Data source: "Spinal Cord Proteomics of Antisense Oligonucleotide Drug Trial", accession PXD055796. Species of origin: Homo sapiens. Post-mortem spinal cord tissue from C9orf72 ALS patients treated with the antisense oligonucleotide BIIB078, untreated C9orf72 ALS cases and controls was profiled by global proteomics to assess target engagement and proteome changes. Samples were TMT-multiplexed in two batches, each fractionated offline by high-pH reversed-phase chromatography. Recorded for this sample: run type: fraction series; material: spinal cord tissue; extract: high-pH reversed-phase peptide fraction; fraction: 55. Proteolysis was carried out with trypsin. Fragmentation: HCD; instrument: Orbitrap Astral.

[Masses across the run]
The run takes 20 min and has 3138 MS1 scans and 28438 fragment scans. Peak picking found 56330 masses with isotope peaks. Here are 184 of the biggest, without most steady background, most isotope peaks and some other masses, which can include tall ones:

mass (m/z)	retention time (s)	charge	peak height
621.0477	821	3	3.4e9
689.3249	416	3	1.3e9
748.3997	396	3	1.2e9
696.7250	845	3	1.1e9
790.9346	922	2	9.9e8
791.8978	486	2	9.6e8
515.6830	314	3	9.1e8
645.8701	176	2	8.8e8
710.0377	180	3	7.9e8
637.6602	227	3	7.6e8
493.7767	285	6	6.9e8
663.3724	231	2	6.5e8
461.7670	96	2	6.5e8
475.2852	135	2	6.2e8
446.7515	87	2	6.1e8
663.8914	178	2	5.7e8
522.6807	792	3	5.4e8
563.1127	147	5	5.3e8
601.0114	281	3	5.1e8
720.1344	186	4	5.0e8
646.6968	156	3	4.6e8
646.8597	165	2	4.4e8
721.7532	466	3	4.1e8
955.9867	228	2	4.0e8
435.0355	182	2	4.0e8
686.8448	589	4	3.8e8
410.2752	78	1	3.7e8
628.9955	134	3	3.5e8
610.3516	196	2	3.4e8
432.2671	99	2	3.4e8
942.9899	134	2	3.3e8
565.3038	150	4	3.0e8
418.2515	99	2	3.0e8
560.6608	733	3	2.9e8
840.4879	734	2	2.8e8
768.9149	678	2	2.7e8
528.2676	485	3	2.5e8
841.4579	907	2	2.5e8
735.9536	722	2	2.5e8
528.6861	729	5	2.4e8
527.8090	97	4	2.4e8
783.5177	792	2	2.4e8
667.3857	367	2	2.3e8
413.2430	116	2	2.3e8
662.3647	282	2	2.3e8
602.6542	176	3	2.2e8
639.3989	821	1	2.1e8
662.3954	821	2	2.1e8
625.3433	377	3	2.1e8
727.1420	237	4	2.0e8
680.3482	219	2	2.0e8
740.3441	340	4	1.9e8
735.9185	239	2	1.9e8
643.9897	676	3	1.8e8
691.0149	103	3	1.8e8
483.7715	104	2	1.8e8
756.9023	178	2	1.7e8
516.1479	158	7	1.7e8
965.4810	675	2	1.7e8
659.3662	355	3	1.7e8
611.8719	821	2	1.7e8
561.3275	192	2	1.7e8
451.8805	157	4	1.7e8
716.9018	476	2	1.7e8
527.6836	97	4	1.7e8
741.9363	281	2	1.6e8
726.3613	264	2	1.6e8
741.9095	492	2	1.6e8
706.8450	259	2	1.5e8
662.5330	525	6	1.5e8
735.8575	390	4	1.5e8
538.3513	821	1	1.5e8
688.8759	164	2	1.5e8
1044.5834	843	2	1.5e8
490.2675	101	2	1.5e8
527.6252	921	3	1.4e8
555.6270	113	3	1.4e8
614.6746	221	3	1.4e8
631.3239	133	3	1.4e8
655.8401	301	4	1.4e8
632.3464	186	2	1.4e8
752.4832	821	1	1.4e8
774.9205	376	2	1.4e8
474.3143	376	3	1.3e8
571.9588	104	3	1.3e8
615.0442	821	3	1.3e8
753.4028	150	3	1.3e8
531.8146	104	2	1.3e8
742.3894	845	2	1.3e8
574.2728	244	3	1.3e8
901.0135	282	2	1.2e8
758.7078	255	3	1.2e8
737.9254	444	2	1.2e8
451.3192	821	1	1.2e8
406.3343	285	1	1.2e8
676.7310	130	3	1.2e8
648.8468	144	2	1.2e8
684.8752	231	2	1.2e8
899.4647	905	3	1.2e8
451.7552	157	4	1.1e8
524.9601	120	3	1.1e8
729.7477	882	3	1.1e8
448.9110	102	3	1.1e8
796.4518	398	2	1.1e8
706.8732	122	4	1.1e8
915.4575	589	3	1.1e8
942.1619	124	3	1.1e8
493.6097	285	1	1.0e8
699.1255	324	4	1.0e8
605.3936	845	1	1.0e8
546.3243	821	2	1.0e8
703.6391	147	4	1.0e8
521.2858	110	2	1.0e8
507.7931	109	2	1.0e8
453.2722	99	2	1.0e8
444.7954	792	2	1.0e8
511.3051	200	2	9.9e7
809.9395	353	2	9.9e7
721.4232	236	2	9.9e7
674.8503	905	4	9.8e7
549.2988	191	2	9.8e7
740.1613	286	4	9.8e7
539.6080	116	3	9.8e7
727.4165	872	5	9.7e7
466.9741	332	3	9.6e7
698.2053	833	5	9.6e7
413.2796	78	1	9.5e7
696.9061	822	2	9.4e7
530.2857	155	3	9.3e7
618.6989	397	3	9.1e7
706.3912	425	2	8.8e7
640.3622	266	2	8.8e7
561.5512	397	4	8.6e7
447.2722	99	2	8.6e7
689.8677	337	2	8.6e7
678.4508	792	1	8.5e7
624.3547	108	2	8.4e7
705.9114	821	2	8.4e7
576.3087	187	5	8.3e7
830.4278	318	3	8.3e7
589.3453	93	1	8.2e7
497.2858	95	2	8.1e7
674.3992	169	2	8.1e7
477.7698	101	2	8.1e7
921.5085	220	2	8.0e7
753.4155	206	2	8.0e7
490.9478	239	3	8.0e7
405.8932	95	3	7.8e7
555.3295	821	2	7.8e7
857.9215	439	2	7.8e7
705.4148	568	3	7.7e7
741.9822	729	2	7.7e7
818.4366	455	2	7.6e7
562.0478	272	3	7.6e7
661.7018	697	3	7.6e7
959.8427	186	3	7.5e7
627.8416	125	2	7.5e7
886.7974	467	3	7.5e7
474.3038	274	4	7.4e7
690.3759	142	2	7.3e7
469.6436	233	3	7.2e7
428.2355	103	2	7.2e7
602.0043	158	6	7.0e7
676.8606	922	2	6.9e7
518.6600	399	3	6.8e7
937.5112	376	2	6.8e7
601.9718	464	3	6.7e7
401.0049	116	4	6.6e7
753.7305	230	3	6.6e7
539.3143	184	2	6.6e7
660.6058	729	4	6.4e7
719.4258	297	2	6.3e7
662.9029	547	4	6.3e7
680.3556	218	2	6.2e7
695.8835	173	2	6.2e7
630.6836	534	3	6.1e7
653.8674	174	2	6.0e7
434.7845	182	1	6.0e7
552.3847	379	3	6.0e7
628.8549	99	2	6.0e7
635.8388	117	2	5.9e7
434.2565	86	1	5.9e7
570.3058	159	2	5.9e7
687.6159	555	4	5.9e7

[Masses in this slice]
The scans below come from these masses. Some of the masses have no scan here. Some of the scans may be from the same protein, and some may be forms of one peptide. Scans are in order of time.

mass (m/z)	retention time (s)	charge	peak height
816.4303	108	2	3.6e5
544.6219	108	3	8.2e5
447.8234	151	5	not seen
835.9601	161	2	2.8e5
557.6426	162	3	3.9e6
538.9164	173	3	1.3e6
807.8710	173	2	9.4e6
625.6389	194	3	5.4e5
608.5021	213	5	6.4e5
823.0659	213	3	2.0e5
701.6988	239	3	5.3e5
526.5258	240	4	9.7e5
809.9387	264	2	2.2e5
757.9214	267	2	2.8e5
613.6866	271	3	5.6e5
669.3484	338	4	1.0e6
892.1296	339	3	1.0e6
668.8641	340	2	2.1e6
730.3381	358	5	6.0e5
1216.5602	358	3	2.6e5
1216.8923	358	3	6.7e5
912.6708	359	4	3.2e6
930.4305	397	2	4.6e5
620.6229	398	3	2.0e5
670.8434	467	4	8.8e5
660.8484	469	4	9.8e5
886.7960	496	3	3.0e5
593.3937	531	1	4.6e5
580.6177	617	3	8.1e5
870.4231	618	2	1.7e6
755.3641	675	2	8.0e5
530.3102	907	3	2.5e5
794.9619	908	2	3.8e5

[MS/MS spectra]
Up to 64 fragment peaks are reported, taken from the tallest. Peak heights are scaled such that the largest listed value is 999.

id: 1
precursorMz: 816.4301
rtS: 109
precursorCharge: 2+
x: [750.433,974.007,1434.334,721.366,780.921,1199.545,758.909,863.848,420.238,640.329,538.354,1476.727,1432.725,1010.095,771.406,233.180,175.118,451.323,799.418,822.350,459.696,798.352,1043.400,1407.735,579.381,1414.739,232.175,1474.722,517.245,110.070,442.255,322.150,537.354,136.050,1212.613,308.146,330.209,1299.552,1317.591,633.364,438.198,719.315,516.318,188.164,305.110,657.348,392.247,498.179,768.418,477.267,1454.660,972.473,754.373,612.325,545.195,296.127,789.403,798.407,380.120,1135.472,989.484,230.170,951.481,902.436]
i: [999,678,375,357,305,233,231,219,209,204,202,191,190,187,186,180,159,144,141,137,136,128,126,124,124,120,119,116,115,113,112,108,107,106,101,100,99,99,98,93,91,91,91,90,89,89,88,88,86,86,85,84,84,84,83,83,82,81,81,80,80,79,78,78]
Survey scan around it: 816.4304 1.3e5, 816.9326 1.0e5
Peak assignments: 451.323 (y1 +K(+304.21)) | 538.354 (y2 +S) | 750.433 (y4 +PD) | 1212.613 (y8) | 420.238 (b1 +(+304.21)-D) | 477.267 (b2 +G) | 640.329 (b3 +Y) | 754.373 (b4 +N) | 392.247 (a1) | 612.325 (a3)
Best hit: (+304.21)-DGYNQPDSK(+304.21)
Chance of being right: 0.99
Source protein: Heterogeneous nuclear ribonucleoprotein R (HNRNPR, O43390) (or a close relative)

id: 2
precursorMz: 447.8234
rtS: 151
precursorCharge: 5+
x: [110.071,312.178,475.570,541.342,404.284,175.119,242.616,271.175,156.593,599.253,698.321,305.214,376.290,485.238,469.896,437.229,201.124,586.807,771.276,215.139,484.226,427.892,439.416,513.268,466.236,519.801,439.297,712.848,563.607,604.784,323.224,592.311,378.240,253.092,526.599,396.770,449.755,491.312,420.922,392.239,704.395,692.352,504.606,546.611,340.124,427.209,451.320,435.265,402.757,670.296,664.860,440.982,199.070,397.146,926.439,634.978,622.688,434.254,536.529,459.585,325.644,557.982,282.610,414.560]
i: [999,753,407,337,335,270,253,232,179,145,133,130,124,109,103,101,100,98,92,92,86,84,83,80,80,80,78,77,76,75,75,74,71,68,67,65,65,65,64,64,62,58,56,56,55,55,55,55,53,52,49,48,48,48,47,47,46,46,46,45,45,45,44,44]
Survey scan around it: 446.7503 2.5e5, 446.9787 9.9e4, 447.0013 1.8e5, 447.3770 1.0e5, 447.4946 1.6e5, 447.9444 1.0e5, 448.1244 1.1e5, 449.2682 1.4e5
Peak assignments: 175.119 (y1 +R) | 312.178 (y2 +H) | 156.593 (y2^2) | 427.209 (y3 +N(+0.98)) | 484.226 (y4 +G) | 242.616 (y4^2) | 599.253 (y5 +D) | 698.321 (y6 +V) | 926.439 (y8 +DI) | 404.284 (b1 +(+304.21)-V) | 541.342 (b2 +H) | 271.175 (b2^2) | 392.239 (b4^2 +LE) | 586.807 (b8^2) | 437.229 (b9^3 +H) | 712.848 (b10^2 +D) | 475.570 (b10^3) | 513.268 (b11^3 +I) | 376.290 (a1) | 253.092 (internal-HD) | 340.124 (internal-SHD) | 397.146 (internal-GSHD) | 110.071 (immonium H) | 305.214 (whole tag)
Best hit: (+304.21)-VHLENMGSHDIVDGN(+0.98)HR
Chance of being right: 0.99
Source protein: Spectrin beta chain, non-erythrocytic 1 (SPTBN1, Q01082) (or a close relative)

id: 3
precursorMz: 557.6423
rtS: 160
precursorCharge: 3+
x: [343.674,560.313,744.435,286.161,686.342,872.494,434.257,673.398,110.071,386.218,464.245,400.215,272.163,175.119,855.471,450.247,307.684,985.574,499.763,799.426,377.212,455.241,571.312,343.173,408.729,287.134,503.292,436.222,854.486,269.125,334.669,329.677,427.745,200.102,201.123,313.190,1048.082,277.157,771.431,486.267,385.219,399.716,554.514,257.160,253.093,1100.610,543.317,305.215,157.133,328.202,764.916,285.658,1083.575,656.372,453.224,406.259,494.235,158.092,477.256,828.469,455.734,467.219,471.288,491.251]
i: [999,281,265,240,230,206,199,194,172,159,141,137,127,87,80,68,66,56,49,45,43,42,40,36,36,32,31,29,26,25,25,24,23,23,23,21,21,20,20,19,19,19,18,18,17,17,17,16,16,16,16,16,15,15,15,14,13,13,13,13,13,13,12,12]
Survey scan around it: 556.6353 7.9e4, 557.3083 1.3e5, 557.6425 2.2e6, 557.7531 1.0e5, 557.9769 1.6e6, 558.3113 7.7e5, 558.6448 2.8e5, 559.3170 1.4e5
Peak assignments: 175.119 (y1 +R) | 503.292 (y4 +TQV) | 560.313 (y5 +G) | 673.398 (y6 +L) | 744.435 (y7 +A) | 872.494 (y8 +Q) | 985.574 (y9 +I) | 1100.610 (y10 +D) | 434.257 (b1 +(+304.21)-E) | 571.312 (b2 +H) | 286.161 (b2^2) | 686.342 (b3 +D) | 343.674 (b3^2) | 799.426 (b4 +I) | 400.215 (b4^2) | 464.245 (b5^2 +Q) | 499.763 (b6^2 +A) | 158.092 (y1-17) | 257.160 (y2-17) | 385.219 (y3-17) | 486.267 (y4-17) | 656.372 (y6-17) | 854.486 (y8-18) | 855.471 (y8-17) | 427.745 (y8-18^2) | 1083.575 (y10-17) | 277.157 (b2-18^2) | 334.669 (b3-18^2) | 455.241 (b5-18^2) | 455.734 (b5-17^2) | 491.251 (b6-17^2) | 406.259 (a1) | 543.317 (a2) | 771.431 (a4) | 200.102 (internal-QA) | 253.093 (internal-HD) | 269.125 (internal-GTQ-18) | 287.134 (internal-GTQ) | 494.235 (internal-HDIQ) | 110.071 (immonium H) | 305.215 (whole tag)
Best hit: (+304.21)-EHDIQALGTQVR
Chance of being right: 0.99
Source protein: Spectrin beta chain, non-erythrocytic 1 (SPTBN1, Q01082)

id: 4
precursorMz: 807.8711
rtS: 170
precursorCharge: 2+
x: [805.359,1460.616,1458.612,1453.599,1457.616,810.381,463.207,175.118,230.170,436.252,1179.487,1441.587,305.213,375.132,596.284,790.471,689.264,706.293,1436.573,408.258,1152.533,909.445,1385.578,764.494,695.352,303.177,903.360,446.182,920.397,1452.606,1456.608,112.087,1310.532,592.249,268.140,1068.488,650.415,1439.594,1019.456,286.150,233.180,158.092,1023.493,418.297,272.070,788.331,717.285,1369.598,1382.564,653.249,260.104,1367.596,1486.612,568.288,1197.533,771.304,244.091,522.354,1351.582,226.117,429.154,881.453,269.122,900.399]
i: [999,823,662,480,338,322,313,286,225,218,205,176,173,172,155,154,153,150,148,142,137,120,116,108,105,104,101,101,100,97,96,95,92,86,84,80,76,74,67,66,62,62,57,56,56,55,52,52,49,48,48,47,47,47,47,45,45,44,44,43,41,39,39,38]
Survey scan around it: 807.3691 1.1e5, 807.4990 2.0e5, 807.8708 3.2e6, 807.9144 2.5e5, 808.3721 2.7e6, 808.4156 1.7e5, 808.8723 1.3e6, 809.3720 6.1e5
Peak assignments: 175.118 (y1 +R) | 303.177 (y2 +Q) | 463.207 (y3 +C(+57.02)) | 592.249 (y4 +E) | 706.293 (y5 +N) | 805.359 (y6 +V) | 1019.456 (y8 +VD) | 1179.487 (y9 +C(+57.02)) | 436.252 (b1 +(+304.21)-M) | 596.284 (b2 +C(+57.02)) | 695.352 (b3 +V) | 810.381 (b4 +D) | 909.445 (b5 +V) | 1023.493 (b6 +N) | 1152.533 (b7 +E) | 158.092 (y1-17) | 286.150 (y2-17) | 446.182 (y3-17) | 689.264 (y5-17) | 788.331 (y6-17) | 903.360 (y7-17) | 408.258 (a1) | 568.288 (a2) | 881.453 (a5) | 244.091 (internal-NE) | 260.104 (internal-C(+57.02)V) | 375.132 (internal-C(+57.02)VD) | 112.087 (immonium R-17) | 305.213 (whole tag)
Best hit: (+304.21)-MC(+57.02)VDVNEC(+57.02)QR
Chance of being right: 0.99
Source protein: Fibulin-1 (FBLN1, P23142)

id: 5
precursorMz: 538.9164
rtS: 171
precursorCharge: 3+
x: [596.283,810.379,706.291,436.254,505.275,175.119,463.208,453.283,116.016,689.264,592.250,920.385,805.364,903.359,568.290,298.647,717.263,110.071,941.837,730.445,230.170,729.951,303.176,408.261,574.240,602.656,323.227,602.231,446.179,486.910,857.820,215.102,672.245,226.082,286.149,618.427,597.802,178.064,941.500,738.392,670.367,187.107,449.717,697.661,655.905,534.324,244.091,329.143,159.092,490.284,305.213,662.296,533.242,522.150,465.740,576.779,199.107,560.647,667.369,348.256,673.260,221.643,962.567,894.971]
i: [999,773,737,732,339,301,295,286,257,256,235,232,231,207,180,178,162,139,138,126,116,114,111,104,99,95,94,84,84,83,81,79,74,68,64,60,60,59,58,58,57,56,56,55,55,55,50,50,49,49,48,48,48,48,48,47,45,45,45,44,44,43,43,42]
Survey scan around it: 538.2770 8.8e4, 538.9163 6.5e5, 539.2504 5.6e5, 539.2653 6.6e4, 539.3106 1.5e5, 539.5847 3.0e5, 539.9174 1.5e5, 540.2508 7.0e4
The same neutral mass as scan 4, in a different charge state and at about the same time. Shared peaks include scan 4's b2, b4, y1, y2, y3, y4, y5 and y6.
Peak assignments: 175.119 (y1 +R) | 303.176 (y2 +Q) | 463.208 (y3 +C(+57.02)) | 592.250 (y4 +E) | 706.291 (y5 +N) | 805.364 (y6 +V) | 920.385 (y7 +D) | 436.254 (b1 +(+304.21)-M) | 596.283 (b2 +C(+57.02)) | 810.379 (b4 +VD) | 286.149 (y2-17) | 446.179 (y3-17) | 574.240 (y4-18) | 689.264 (y5-17) | 903.359 (y7-17) | 408.261 (a1) | 568.290 (a2) | 533.242 (p-17^3) | 187.107 (internal-VD-28) | 215.102 (internal-VD) | 226.082 (internal-NE-18) | 244.091 (internal-NE) | 329.143 (internal-DVN) | 305.213 (whole tag)
Best hit: (+304.21)-MC(+57.02)VDVNEC(+57.02)QR
Chance of being right: 0.99
Source protein: Fibulin-1 (FBLN1, P23142)

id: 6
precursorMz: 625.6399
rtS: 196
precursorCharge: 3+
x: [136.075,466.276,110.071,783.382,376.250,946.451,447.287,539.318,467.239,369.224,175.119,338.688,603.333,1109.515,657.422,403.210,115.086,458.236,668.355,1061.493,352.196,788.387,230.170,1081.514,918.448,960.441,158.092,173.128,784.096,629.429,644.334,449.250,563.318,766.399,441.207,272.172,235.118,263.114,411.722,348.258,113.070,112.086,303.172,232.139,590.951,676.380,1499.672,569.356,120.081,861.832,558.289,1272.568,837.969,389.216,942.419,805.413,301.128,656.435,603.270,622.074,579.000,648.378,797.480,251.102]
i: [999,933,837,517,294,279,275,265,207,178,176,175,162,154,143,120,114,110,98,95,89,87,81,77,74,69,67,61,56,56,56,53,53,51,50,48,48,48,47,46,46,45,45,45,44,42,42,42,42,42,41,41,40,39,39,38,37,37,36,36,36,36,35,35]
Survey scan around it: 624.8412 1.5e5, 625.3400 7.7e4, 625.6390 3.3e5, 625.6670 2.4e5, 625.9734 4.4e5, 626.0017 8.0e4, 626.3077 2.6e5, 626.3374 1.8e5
Peak assignments: 175.119 (y1 +R) | 272.172 (y2 +P) | 369.224 (y3 +P) | 466.276 (y4 +P) | 603.333 (y5 +H) | 766.399 (y6 +Y) | 1499.672 (y11) | 376.250 (b1 +(+304.21)-A) | 539.318 (b2 +Y) | 668.355 (b3 +E) | 783.382 (b4 +D) | 946.451 (b5 +Y) | 1109.515 (b6 +Y) | 1272.568 (b7 +Y) | 158.092 (y1-17) | 352.196 (y3-17) | 449.250 (y4-17) | 348.258 (a1) | 918.448 (a5) | 1081.514 (a6) | 235.118 (internal-HP) | 301.128 (internal-YH) | 110.071 (immonium H) | 112.086 (immonium R-17) | 136.075 (immonium Y)
Best hit: (+304.21)-AYEDYYYHPPPR
Chance of being right: 0.99
Source protein: Heterogeneous nuclear ribonucleoprotein R (HNRNPR, O43390)

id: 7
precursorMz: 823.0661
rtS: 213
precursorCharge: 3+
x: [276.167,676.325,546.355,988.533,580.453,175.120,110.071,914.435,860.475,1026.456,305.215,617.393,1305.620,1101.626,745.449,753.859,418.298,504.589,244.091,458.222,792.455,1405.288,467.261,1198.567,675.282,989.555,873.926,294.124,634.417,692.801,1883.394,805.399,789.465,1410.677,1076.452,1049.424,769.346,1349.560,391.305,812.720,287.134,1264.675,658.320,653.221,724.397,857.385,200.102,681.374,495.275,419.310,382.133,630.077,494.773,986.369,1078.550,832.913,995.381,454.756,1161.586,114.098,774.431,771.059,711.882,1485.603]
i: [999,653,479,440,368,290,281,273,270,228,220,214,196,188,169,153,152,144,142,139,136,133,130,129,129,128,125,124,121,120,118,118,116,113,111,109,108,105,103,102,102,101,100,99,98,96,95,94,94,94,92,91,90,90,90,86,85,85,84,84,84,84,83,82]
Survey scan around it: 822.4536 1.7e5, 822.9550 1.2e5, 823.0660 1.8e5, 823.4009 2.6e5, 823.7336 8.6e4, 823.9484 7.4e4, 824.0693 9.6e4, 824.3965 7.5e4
Peak assignments: 175.120 (y1 +R) | 276.167 (y2 +T) | 676.325 (y6) | 914.435 (y8 +HT) | 418.298 (b1 +(+304.21)-L) | 546.355 (b2 +Q) | 617.393 (b3 +A) | 745.449 (b4 +Q) | 860.475 (b5 +D) | 988.533 (b7 +AG) | 1101.626 (b8 +I) | 1264.675 (b9 +Y) | 658.320 (y6-18) | 1349.560 (y11-17) | 675.282 (y11-17^2) | 200.102 (internal-QA) | 244.091 (internal-QD) | 110.071 (immonium H) | 305.215 (whole tag)
Best hit: (+304.21)-LQAQDAGIYEC(+57.02)HTPSTDTR
Chance of being right: 0.99
Source protein: Immunoglobulin superfamily member 8 (IGSF8, Q969P0)

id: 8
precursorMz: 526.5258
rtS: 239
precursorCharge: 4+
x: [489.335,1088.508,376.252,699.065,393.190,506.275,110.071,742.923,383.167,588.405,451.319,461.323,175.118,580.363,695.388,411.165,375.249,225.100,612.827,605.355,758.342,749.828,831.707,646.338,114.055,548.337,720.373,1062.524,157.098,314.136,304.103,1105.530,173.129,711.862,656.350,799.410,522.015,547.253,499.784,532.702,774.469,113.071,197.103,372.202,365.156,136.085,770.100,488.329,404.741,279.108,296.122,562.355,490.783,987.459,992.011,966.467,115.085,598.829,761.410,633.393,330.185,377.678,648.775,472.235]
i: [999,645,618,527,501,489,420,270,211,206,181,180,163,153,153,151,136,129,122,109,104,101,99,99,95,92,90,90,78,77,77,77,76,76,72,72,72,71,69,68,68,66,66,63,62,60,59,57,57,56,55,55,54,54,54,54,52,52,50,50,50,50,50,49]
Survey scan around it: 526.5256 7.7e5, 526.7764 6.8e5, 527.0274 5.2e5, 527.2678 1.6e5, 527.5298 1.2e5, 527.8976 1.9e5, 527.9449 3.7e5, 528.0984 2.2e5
Peak assignments: 175.118 (y1 +R) | 393.190 (y3 +SM) | 197.103 (y3^2) | 506.275 (y4 +I) | 1105.530 (y9) | 758.342 (y13^2) | 376.252 (b1 +(+304.21)-A) | 489.335 (b2 +L) | 588.405 (b3 +V) | 774.469 (b5 +AD) | 499.784 (b7^2 +SH) | 612.827 (b9^2 +PE) | 656.350 (b10^2 +S) | 799.410 (b12^2 +ER(+0.98)) | 646.338 (y5-17) | 1088.508 (y9-17) | 749.828 (y13-17^2) | 490.783 (b7-18^2) | 711.862 (b11-18^2) | 522.015 (p-18^4) | 225.100 (internal-SH) | 296.122 (internal-PES-18) | 314.136 (internal-PES) | 110.071 (immonium H)
Best hit: (+304.21)-ALVADSHPESER(+0.98)ISMR
Chance of being right: 0.90
Source protein: Spectrin beta chain, non-erythrocytic 1 (SPTBN1, Q01082)

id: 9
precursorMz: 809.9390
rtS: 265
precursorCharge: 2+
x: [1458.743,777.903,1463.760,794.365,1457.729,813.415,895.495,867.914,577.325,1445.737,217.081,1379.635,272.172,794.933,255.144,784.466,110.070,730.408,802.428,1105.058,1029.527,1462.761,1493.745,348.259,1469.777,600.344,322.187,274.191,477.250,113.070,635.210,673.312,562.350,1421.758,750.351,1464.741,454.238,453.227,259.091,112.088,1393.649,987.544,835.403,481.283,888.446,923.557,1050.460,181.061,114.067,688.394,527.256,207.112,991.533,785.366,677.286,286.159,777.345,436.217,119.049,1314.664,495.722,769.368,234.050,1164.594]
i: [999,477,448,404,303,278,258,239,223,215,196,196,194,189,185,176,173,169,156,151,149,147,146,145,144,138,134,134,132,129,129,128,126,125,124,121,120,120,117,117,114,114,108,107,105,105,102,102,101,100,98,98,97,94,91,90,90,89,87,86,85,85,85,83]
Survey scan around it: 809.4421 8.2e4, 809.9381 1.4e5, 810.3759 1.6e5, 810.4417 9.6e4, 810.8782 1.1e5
Peak assignments: 272.172 (y2 +PR) | 600.344 (y6) | 784.466 (y8 +AL) | 577.325 (b4) | 835.403 (b6 +EE) | 255.144 (y2-17) | 895.495 (y9-18) | 112.088 (immonium R-17)
Best hit: (+304.21)-GGASEEALSAVAPR
Chance of being right: 0.90
Source protein: Synaptojanin-2 (SYNJ2, O15056)

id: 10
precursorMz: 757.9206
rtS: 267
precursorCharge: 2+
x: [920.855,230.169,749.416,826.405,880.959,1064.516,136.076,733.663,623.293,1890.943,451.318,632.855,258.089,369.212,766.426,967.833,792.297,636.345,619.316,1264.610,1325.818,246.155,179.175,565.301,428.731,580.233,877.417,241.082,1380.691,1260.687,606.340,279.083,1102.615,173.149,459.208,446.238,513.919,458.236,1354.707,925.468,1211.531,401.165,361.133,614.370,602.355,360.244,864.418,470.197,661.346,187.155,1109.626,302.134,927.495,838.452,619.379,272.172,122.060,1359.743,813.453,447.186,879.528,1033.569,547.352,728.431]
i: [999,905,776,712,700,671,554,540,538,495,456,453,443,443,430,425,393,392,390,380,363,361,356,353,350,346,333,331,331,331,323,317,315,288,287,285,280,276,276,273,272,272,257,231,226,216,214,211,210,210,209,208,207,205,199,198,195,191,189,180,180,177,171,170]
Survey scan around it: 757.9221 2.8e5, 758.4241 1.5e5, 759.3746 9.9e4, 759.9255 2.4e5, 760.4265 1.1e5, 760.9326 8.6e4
Peak assignments: 451.318 (y1 +K(+304.21)) | 766.426 (y4 +EEG) | 879.528 (y5 +L) | 565.301 (b2 +(+304.21)-EM) | 636.345 (b3 +A) | 749.416 (b4 +L) | 1064.516 (b7 +EEG) | 619.379 (y3-18)
Best hit: (+304.21)-EMALEEGK(+304.21)
Chance of being right: 0.95
Source protein: Regulator of G-protein signaling 3 (RGS3, P49796)

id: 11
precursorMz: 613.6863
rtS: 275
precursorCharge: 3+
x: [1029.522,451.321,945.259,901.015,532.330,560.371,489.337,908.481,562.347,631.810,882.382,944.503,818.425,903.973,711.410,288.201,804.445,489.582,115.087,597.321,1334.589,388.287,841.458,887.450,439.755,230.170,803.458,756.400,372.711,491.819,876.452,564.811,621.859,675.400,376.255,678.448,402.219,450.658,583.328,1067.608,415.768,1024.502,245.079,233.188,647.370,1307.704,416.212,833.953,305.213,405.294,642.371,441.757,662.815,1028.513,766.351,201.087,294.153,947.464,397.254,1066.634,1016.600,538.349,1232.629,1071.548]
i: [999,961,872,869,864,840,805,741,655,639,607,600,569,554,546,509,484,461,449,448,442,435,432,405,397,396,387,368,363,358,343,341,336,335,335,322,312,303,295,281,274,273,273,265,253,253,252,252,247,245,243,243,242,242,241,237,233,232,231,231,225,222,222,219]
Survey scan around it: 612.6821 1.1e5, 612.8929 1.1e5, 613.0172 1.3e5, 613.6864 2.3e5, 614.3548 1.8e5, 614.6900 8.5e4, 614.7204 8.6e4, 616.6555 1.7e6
Peak assignments: 451.321 (y1 +K(+304.21)) | 376.255 (b1 +(+304.21)-A) | 489.337 (b2 +L) | 560.371 (b3 +A) | 675.400 (b4 +D) | 804.445 (b5 +E) | 305.213 (whole tag)
Best hit: (+304.21)-ALADEREAVQ(+0.98)K(+304.21)
Chance of being right: 0.50
Not ruled out: (+304.21)-ALADEREAVQK(+304.21) isolated at M+1, 0.40
Deamidation and a 13C precursor both add about 1 Da.
Source protein: Spectrin beta chain, non-erythrocytic 1 (SPTBN1, Q01082) (or a close relative)

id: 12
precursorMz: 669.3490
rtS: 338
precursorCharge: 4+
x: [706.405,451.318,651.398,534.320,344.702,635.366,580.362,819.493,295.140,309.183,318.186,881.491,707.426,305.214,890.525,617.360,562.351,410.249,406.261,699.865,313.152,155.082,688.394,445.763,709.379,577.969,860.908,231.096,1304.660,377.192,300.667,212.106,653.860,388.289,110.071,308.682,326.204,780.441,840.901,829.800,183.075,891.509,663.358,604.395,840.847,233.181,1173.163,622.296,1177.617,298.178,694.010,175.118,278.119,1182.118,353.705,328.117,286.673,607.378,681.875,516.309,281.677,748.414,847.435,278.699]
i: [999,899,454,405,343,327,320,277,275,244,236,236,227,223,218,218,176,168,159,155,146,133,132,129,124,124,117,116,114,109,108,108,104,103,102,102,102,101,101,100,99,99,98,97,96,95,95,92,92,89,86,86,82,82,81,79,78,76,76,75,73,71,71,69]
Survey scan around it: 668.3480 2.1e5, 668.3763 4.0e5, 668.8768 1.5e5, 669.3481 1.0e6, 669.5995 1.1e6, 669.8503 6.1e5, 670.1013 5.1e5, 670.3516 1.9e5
Peak assignments: 451.318 (y1 +K(+304.21)) | 580.362 (y2 +E) | 651.398 (y3 +A) | 326.204 (y3^2) | 780.441 (y4 +E) | 881.491 (y5 +T) | 653.860 (y9^2) | 406.261 (b1 +(+304.21)-T) | 534.320 (b2 +Q) | 635.366 (b3 +T) | 706.405 (b4 +A) | 819.493 (b5 +I) | 890.525 (b6 +A) | 562.351 (y2-18) | 281.677 (y2-18^2) | 840.901 (y12-17^2) | 516.309 (b2-18) | 617.360 (b3-18) | 688.394 (b4-18) | 1304.660 (b10-64) | 607.378 (a3) | 231.096 (internal-TE) | 295.140 (internal-PNT-18) | 313.152 (internal-PNT) | 305.214 (whole tag)
Best hit: (+304.21)-TQTAIASEDM(+15.99)PNTLTEAEK(+304.21)
Chance of being right: 0.99
Source protein: Spectrin beta chain, non-erythrocytic 1 (SPTBN1, Q01082)

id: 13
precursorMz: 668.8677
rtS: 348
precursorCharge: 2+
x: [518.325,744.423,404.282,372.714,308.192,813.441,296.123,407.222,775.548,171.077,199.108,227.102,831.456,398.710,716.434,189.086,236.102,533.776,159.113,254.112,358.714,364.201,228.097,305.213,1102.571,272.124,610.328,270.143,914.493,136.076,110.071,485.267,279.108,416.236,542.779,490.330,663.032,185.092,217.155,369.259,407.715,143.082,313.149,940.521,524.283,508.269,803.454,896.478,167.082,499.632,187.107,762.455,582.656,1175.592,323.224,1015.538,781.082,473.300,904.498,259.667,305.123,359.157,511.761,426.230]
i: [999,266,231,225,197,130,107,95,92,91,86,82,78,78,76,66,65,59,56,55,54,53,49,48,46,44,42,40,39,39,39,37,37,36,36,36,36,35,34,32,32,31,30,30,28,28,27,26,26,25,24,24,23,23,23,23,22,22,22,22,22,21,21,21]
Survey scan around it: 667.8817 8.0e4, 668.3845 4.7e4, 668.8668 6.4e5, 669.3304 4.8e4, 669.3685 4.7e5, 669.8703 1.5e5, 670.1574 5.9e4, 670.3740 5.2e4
Peak assignments: 217.155 (y2 +VV) | 404.282 (b1 +(+304.21)-V) | 518.325 (b2 +N) | 744.423 (b4 +PE) | 831.456 (b5 +S) | 813.441 (b5-18) | 914.493 (b6-18) | 1015.538 (b7-18) | 1102.571 (b8-18) | 490.330 (a2) | 803.454 (a5) | 159.113 (internal-SV-28) | 171.077 (internal-ST-18) | 187.107 (internal-SV) | 189.086 (internal-ST) | 199.108 (internal-PE-28) | 227.102 (internal-PE) | 305.213 (whole tag)
Best hit: (+304.21)-VNPESTTSVV
Chance of being right: 0.99
Source protein: Exocyst complex component 8 (EXOC8, Q8IYI6)

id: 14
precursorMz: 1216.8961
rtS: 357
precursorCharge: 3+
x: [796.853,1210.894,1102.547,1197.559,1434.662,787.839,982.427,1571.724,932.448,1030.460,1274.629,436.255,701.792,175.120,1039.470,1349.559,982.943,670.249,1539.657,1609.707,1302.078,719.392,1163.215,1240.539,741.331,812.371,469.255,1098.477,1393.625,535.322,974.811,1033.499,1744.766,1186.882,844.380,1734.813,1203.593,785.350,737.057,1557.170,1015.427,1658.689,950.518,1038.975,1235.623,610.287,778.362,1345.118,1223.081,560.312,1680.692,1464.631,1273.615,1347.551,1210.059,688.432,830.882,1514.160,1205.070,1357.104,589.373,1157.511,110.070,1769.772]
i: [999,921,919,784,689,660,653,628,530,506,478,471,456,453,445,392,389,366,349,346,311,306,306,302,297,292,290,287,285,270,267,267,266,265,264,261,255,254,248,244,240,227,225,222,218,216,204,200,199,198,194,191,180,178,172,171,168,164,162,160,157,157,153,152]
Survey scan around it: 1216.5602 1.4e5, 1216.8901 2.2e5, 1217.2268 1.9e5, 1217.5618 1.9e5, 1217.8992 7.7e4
Peak assignments: 175.120 (y1 +R) | 932.448 (y8) | 1102.547 (y10 +GI) | 1203.593 (y11 +T) | 1274.629 (y12 +A) | 1434.662 (y13 +C(+57.02)) | 1571.724 (y14 +H) | 1557.170 (y26^2) | 436.255 (b1 +(+304.21)-M) | 535.322 (b2 +V) | 1240.539 (b7) | 1464.631 (b9 +HS) | 796.853 (b10^2 +Q) | 982.427 (b13^2 +LEE) | 1038.975 (b14^2 +L) | 1302.078 (b19^2) | 787.839 (b10-18^2) | 844.380 (b11-18^2) | 1030.460 (b14-17^2) | 1393.625 (b21-17^2) | 1210.894 (p-17^3) | 110.070 (immonium H) | 1039.470 (b14^2+i)
Best hit: (+304.21)-MVQEQC(+57.02)C(+57.02)HSQLEELHC(+57.02)ATGISLANEQDR isolated at M+1
Chance of being right: 0.99
Source protein: Fibulin-1 (FBLN1, P23142)

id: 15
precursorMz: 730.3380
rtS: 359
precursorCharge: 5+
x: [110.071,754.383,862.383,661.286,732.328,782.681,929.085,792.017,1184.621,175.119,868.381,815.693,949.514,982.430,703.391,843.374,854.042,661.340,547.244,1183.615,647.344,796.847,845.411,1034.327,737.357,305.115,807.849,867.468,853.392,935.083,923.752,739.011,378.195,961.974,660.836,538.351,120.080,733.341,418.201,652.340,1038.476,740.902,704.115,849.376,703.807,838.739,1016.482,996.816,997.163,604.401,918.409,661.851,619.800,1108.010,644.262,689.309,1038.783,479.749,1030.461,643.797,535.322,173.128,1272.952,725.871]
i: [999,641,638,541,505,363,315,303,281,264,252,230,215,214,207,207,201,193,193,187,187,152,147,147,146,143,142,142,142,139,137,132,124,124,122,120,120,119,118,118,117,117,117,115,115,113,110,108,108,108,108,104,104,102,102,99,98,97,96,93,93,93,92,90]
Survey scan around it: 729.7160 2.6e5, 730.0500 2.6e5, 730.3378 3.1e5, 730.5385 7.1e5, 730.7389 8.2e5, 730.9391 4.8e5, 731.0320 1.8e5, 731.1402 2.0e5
Peak assignments: 175.119 (y1 +R) | 418.201 (y3 +QD) | 547.244 (y4 +E) | 661.286 (y5 +N) | 732.328 (y6 +A) | 845.411 (y7 +L) | 535.322 (b2 +(+304.21)-MV) | 689.309 (b8^2) | 796.847 (b10^2 +SQ) | 853.392 (b11^2 +L) | 982.430 (b13^2 +EE) | 792.017 (b16^3 +LHC(+57.02)) | 815.693 (b17^3 +A) | 849.376 (b18^3 +T) | 868.381 (b19^3 +G) | 935.083 (b21^3 +IS) | 644.262 (y5-17) | 1030.461 (b14-17^2) | 110.071 (immonium H)
Best hit: (+304.21)-MVQEQC(+57.02)C(+57.02)HSQLEELHC(+57.02)ATGISLANEQDR
Chance of being right: 0.99
Source protein: Fibulin-1 (FBLN1, P23142)
Apparently also in the isolation window: (+304.21)-TVVTEDFSHLPPEQQR/3 at m/z 729.72, with 604.401 (b3) | 754.383 (y6) | 867.468 (y7) | 949.514 (b6) | 1183.615 (b8)

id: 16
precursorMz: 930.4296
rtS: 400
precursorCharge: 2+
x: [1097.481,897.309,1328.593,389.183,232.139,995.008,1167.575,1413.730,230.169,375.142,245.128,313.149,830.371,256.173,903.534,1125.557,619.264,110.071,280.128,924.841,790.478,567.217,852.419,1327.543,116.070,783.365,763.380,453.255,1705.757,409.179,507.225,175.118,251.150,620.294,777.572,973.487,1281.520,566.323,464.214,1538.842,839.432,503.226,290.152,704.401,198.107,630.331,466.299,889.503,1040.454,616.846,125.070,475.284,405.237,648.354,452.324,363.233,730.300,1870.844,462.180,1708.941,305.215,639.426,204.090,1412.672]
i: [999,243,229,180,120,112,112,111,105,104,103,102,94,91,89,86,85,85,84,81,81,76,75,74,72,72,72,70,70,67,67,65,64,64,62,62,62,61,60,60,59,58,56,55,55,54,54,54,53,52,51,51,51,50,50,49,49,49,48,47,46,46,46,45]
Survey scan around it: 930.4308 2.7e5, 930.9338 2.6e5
Peak assignments: 175.118 (y1 +R) | 232.139 (y2 +G) | 1040.454 (y9) | 1097.481 (y10 +G) | 1327.543 (y12 +DD) | 648.354 (b3 +(+304.21)-LDD) | 763.380 (b4 +D) | 375.142 (y3-17) | 619.264 (y5-17) | 630.331 (b3-18) | 389.183 (internal-SGPF) | 462.180 (internal-GPFC(+57.02)) | 305.215 (whole tag)
Best hit: (+304.21)-LDDDGPYSGPFC(+57.02)GR
Chance of being right: 0.90
Source protein: SAM domain-containing protein SAMSN-1 (SAMSN1, Q9NSI8)

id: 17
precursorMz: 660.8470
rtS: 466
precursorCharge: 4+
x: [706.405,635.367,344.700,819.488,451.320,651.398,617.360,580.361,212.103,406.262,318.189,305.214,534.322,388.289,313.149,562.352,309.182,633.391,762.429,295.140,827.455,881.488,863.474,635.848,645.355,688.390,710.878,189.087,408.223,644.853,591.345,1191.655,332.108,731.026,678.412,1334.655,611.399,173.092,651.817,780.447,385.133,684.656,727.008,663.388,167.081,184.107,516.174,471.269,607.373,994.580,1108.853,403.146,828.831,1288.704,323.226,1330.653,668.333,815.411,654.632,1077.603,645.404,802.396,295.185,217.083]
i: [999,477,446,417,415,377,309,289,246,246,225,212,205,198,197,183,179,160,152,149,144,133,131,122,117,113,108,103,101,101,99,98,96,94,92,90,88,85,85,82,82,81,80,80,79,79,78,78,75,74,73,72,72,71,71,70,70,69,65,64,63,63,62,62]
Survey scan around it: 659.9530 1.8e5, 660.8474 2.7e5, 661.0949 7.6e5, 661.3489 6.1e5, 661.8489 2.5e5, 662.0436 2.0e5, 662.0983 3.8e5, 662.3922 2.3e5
Against scan 12, this peptide measures about 34.01 Da lighter. Recurring here: scan 12's b3, b4, b5, y1, y2, y3, y4 and y5.
Peak assignments: 451.320 (y1 +K(+304.21)) | 580.361 (y2 +E) | 651.398 (y3 +A) | 780.447 (y4 +E) | 881.488 (y5 +T) | 994.580 (y6 +L) | 1077.603 (y7 +T(-18.01)) | 1191.655 (y8 +N) | 1288.704 (y9 +P) | 644.853 (y9^2) | 406.262 (b1 +(+304.21)-T) | 534.322 (b2 +Q) | 635.367 (b3 +T) | 706.405 (b4 +A) | 819.488 (b5 +I) | 562.352 (y2-18) | 633.391 (y3-18) | 762.429 (y4-18) | 863.474 (y5-18) | 635.848 (y9-18^2) | 617.360 (b3-18) | 688.390 (b4-18) | 1334.655 (b10-18) | 607.373 (a3) | 678.412 (a4) | 173.092 (internal-TA) | 184.107 (internal-PN-28) | 189.087 (internal-SE-28) | 212.103 (internal-PN) | 217.083 (internal-SE) | 295.140 (internal-PNT(-18.01)) | 332.108 (internal-SED) | 403.146 (internal-ASED) | 408.223 (internal-PNT(-18.01)L) | 305.214 (whole tag) | 645.355 (y9^2+i)
Best hit: (+304.21)-TQTAIASEDMPNT(-18.01)LTEAEK(+304.21)
Chance of being right: 0.75
Not ruled out: (+304.21)-TQTAIASEDMPNTLT(-18.01)EAEK(+304.21), 0.05
The doubt is over which residue is modified.
Source protein: Spectrin beta chain, non-erythrocytic 1 (SPTBN1, Q01082), if the peptide is right

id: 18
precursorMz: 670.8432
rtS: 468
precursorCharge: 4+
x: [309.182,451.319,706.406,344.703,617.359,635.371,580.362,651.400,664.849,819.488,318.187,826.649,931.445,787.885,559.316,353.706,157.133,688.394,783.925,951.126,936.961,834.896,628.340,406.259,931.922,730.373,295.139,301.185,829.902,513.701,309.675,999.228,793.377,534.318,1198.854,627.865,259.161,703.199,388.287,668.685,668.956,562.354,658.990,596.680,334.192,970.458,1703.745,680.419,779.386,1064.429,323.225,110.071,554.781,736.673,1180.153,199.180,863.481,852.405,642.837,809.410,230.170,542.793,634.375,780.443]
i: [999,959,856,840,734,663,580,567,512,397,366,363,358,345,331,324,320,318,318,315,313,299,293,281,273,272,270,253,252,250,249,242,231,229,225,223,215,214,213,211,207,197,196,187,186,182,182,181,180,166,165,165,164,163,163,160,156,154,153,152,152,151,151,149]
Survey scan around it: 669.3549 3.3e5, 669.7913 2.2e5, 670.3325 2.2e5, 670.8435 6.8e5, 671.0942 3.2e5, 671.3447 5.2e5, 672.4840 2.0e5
Peak assignments: -
Best hit: not identified

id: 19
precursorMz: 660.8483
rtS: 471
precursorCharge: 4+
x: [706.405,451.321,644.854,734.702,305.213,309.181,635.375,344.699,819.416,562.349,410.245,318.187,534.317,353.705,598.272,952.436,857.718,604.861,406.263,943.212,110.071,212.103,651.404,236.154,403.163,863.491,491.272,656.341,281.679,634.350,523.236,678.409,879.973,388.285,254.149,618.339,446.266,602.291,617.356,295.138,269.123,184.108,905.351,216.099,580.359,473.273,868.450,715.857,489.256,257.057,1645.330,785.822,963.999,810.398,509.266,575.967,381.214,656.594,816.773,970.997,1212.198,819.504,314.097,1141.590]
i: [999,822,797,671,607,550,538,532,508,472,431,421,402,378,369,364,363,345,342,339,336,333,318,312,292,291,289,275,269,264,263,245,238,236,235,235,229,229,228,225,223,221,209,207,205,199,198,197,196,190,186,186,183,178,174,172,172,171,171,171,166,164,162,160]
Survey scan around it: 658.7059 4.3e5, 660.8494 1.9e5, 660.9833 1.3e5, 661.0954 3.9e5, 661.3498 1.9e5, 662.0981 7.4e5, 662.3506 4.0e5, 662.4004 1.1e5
Peak assignments: -
Best hit: unknown

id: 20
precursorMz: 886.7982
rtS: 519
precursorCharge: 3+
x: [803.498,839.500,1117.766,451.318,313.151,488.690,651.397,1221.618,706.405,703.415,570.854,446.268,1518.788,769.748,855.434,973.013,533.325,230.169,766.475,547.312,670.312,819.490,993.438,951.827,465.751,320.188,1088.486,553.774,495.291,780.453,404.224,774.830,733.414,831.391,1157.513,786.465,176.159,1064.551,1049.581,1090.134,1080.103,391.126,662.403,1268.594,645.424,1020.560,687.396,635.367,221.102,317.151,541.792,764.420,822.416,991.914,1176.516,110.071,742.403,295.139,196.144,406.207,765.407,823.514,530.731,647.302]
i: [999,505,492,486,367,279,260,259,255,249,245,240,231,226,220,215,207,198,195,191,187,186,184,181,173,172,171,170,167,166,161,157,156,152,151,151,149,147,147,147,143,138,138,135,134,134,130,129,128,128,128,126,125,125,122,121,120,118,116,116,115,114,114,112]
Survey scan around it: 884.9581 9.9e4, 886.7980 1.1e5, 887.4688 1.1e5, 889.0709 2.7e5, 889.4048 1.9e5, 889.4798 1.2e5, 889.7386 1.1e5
Relative to scan 12, this peptide measures about 15.99 Da lighter. Shared peaks include scan 12's b3, b4, b5, y1 and y3.
Peak assignments: 451.318 (y1 +K(+304.21)) | 651.397 (y3 +AE) | 635.367 (b3 +(+304.21)-TQT) | 706.405 (b4 +A) | 819.490 (b5 +I) | 1221.618 (b9)
Best hit: (+304.21)-TQTAIASEDMPNTLTEAEK(+304.21)
Chance of being right: 0.90
Source protein: Spectrin beta chain, non-erythrocytic 1 (SPTBN1, Q01082)

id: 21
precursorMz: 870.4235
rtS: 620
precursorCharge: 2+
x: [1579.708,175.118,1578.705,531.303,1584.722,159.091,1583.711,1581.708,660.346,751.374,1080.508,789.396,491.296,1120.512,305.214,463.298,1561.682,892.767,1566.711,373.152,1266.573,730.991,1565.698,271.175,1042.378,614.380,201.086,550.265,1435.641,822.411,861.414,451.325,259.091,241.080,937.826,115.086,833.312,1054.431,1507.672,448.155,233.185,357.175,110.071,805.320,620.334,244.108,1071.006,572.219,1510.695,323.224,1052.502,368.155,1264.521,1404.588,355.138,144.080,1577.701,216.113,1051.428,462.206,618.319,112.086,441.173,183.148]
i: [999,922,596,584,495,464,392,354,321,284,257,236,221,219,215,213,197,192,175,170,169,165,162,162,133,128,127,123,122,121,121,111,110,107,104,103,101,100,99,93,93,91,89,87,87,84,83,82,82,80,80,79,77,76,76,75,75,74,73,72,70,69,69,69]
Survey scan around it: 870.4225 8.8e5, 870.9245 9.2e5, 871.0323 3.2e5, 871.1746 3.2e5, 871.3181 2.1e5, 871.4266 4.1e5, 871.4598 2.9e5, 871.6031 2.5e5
Peak assignments: 175.118 (y1 +R) | 531.303 (y4 +GWI) | 660.346 (y5 +E) | 789.396 (y6 +E) | 1120.512 (y9 +MAE) | 491.296 (b1 +(+304.21)-W) | 620.334 (b2 +E) | 751.374 (b3 +M) | 822.411 (b4 +A) | 1080.508 (b6 +EE) | 1266.573 (b8 +EG) | 1565.698 (b10 +WI) | 271.175 (y2-17) | 463.298 (a1) | 1052.502 (a6) | 861.414 (p-18^2) | 355.138 (internal-EGW-18) | 373.152 (internal-EGW) | 112.086 (immonium R-17) | 159.091 (immonium W) | 305.214 (whole tag) | 1566.711 (b10+i)
Best hit: (+304.21)-WEMAEEEGWIR
Chance of being right: 0.99
Source protein: Spectrin beta chain, non-erythrocytic 1 (SPTBN1, Q01082)

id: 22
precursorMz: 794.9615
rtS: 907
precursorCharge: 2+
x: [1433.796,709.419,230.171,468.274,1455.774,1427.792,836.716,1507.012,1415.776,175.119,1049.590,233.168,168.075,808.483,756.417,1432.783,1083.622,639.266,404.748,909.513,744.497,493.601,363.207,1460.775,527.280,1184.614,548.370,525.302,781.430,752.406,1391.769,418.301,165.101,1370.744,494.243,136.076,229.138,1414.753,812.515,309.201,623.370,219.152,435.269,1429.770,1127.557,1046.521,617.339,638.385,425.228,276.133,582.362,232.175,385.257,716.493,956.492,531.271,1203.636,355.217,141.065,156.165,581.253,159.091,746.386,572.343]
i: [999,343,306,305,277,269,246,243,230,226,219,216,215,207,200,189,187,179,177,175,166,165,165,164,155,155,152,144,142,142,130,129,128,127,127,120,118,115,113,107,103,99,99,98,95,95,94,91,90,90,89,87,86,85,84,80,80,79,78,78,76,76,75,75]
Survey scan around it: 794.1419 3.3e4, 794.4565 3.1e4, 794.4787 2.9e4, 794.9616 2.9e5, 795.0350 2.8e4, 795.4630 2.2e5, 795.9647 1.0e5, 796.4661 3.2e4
Peak assignments: 175.119 (y1 +R) | 435.269 (y3 +FL) | 781.430 (y6 +FQA) | 468.274 (b1 +(+304.21)-Y) | 525.302 (b2 +G) | 638.385 (b3 +L) | 709.419 (b4 +A) | 808.483 (b5 +V) | 1083.622 (b7 +FQ) | 617.339 (y5-17) | 136.076 (immonium Y)
Best hit: (+304.21)-YGLAVFQAFLR
Chance of being right: 0.99
Source protein: Regulator of G-protein signaling 3 (RGS3, P49796)

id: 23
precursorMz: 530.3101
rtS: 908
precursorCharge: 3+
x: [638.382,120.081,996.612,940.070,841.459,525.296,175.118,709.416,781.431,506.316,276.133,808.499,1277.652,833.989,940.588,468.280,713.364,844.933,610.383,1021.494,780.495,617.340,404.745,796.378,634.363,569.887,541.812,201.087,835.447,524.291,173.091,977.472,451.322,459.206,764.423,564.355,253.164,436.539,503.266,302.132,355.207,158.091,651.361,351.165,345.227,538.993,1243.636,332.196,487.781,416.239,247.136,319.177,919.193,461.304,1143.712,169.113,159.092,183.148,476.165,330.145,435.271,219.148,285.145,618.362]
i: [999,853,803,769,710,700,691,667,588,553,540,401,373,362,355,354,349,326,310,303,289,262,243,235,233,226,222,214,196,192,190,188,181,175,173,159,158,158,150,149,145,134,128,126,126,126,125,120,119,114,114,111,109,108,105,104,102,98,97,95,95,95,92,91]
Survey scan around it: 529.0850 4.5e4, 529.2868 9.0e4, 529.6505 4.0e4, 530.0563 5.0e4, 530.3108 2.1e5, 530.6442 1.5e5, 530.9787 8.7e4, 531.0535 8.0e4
The same neutral mass as scan 22, in a different charge state and at about the same time. Recurring here: that scan's b1, b2, b3, b4, y1, y3 and y6.
Peak assignments: 175.118 (y1 +R) | 435.271 (y3 +FL) | 634.363 (y5 +QA) | 781.431 (y6 +F) | 468.280 (b1 +(+304.21)-Y) | 525.296 (b2 +G) | 638.382 (b3 +L) | 709.416 (b4 +A) | 158.091 (y1-17) | 617.340 (y5-17) | 610.383 (a3) | 332.196 (internal-AFL) | 120.081 (immonium F)
Best hit: (+304.21)-YGLAVFQAFLR
Chance of being right: 0.99
Source protein: Regulator of G-protein signaling 3 (RGS3, P49796)

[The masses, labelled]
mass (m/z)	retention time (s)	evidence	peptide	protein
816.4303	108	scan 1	(+304.21)-DGYNQPDSK(+304.21)	HNRNPR (or a close relative)
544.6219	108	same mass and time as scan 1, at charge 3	(+304.21)-DGYNQPDSK(+304.21)	HNRNPR (or a close relative)
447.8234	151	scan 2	(+304.21)-VHLENMGSHDIVDGN(+0.98)HR	SPTBN1 (or a close relative)
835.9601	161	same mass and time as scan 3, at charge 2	(+304.21)-EHDIQALGTQVR	SPTBN1
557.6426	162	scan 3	(+304.21)-EHDIQALGTQVR	SPTBN1
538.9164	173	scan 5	(+304.21)-MC(+57.02)VDVNEC(+57.02)QR	FBLN1
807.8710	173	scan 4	(+304.21)-MC(+57.02)VDVNEC(+57.02)QR	FBLN1
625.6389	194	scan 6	(+304.21)-AYEDYYYHPPPR	HNRNPR
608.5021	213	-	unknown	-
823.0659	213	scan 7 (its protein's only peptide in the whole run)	(+304.21)-LQAQDAGIYEC(+57.02)HTPSTDTR	IGSF8 (rests on one peptide)
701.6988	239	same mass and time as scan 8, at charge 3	(+304.21)-ALVADSHPESER(+0.98)ISMR	SPTBN1
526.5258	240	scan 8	(+304.21)-ALVADSHPESER(+0.98)ISMR	SPTBN1
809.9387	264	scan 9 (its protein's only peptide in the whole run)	(+304.21)-GGASEEALSAVAPR	SYNJ2 (rests on one peptide)
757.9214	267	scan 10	(+304.21)-EMALEEGK(+304.21)	RGS3
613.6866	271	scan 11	(+304.21)-ALADEREAVQ(+0.98)K(+304.21) (uncertain)	SPTBN1 (or a close relative)
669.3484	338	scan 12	(+304.21)-TQTAIASEDM(+15.99)PNTLTEAEK(+304.21)	SPTBN1
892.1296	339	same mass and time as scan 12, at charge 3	(+304.21)-TQTAIASEDM(+15.99)PNTLTEAEK(+304.21)	SPTBN1
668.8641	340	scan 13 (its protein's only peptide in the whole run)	(+304.21)-VNPESTTSVV	EXOC8 (rests on one peptide)
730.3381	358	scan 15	(+304.21)-MVQEQC(+57.02)C(+57.02)HSQLEELHC(+57.02)ATGISLANEQDR	FBLN1
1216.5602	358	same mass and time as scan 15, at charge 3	(+304.21)-MVQEQC(+57.02)C(+57.02)HSQLEELHC(+57.02)ATGISLANEQDR	FBLN1
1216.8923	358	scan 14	(+304.21)-MVQEQC(+57.02)C(+57.02)HSQLEELHC(+57.02)ATGISLANEQDR isolated at M+1	FBLN1
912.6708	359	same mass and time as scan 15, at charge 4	(+304.21)-MVQEQC(+57.02)C(+57.02)HSQLEELHC(+57.02)ATGISLANEQDR	FBLN1
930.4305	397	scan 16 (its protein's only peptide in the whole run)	(+304.21)-LDDDGPYSGPFC(+57.02)GR	SAMSN1 (rests on one peptide)
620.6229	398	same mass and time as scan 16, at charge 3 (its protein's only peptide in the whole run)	(+304.21)-LDDDGPYSGPFC(+57.02)GR	SAMSN1 (rests on one peptide)
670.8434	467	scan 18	unknown	-
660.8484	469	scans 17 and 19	(+304.21)-TQTAIASEDMPNT(-18.01)LTEAEK(+304.21) (uncertain)	SPTBN1, if the peptide is right
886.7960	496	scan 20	(+304.21)-TQTAIASEDMPNTLTEAEK(+304.21)	SPTBN1
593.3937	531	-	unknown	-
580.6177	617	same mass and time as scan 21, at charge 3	(+304.21)-WEMAEEEGWIR	SPTBN1
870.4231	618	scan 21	(+304.21)-WEMAEEEGWIR	SPTBN1
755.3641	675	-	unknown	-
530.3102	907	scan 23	(+304.21)-YGLAVFQAFLR	RGS3
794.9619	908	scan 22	(+304.21)-YGLAVFQAFLR	RGS3

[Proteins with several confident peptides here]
- Scans 1 and 6: 2 peptides of Heterogeneous nuclear ribonucleoprotein R (HNRNPR, O43390). These scans cover residues 430-441 and 576-584 of its 633 residues. 1 of the peptides could also come from a close relative.
- Scans 2, 3, 8, 11, 12, 20 and 21: 6 peptides of Spectrin beta chain, non-erythrocytic 1 (SPTBN1, Q01082). These scans cover residues 47-57, 128-144, 645-655, 1081-1099, 1657-1672 and 1850-1861 of its 2364 residues. 2 of the peptides could also come from a close relative. Scan 17 may belong here too.
- Scans 4, 5, 14 and 15: 2 peptides of Fibulin-1 (FBLN1, P23142). These scans cover residues 63-90 and 396-405 of its 703 residues.
- Scans 10, 22 and 23: 2 peptides of Regulator of G-protein signaling 3 (RGS3, P49796). These scans cover residues 690-697 and 1082-1092 of its 1198 residues.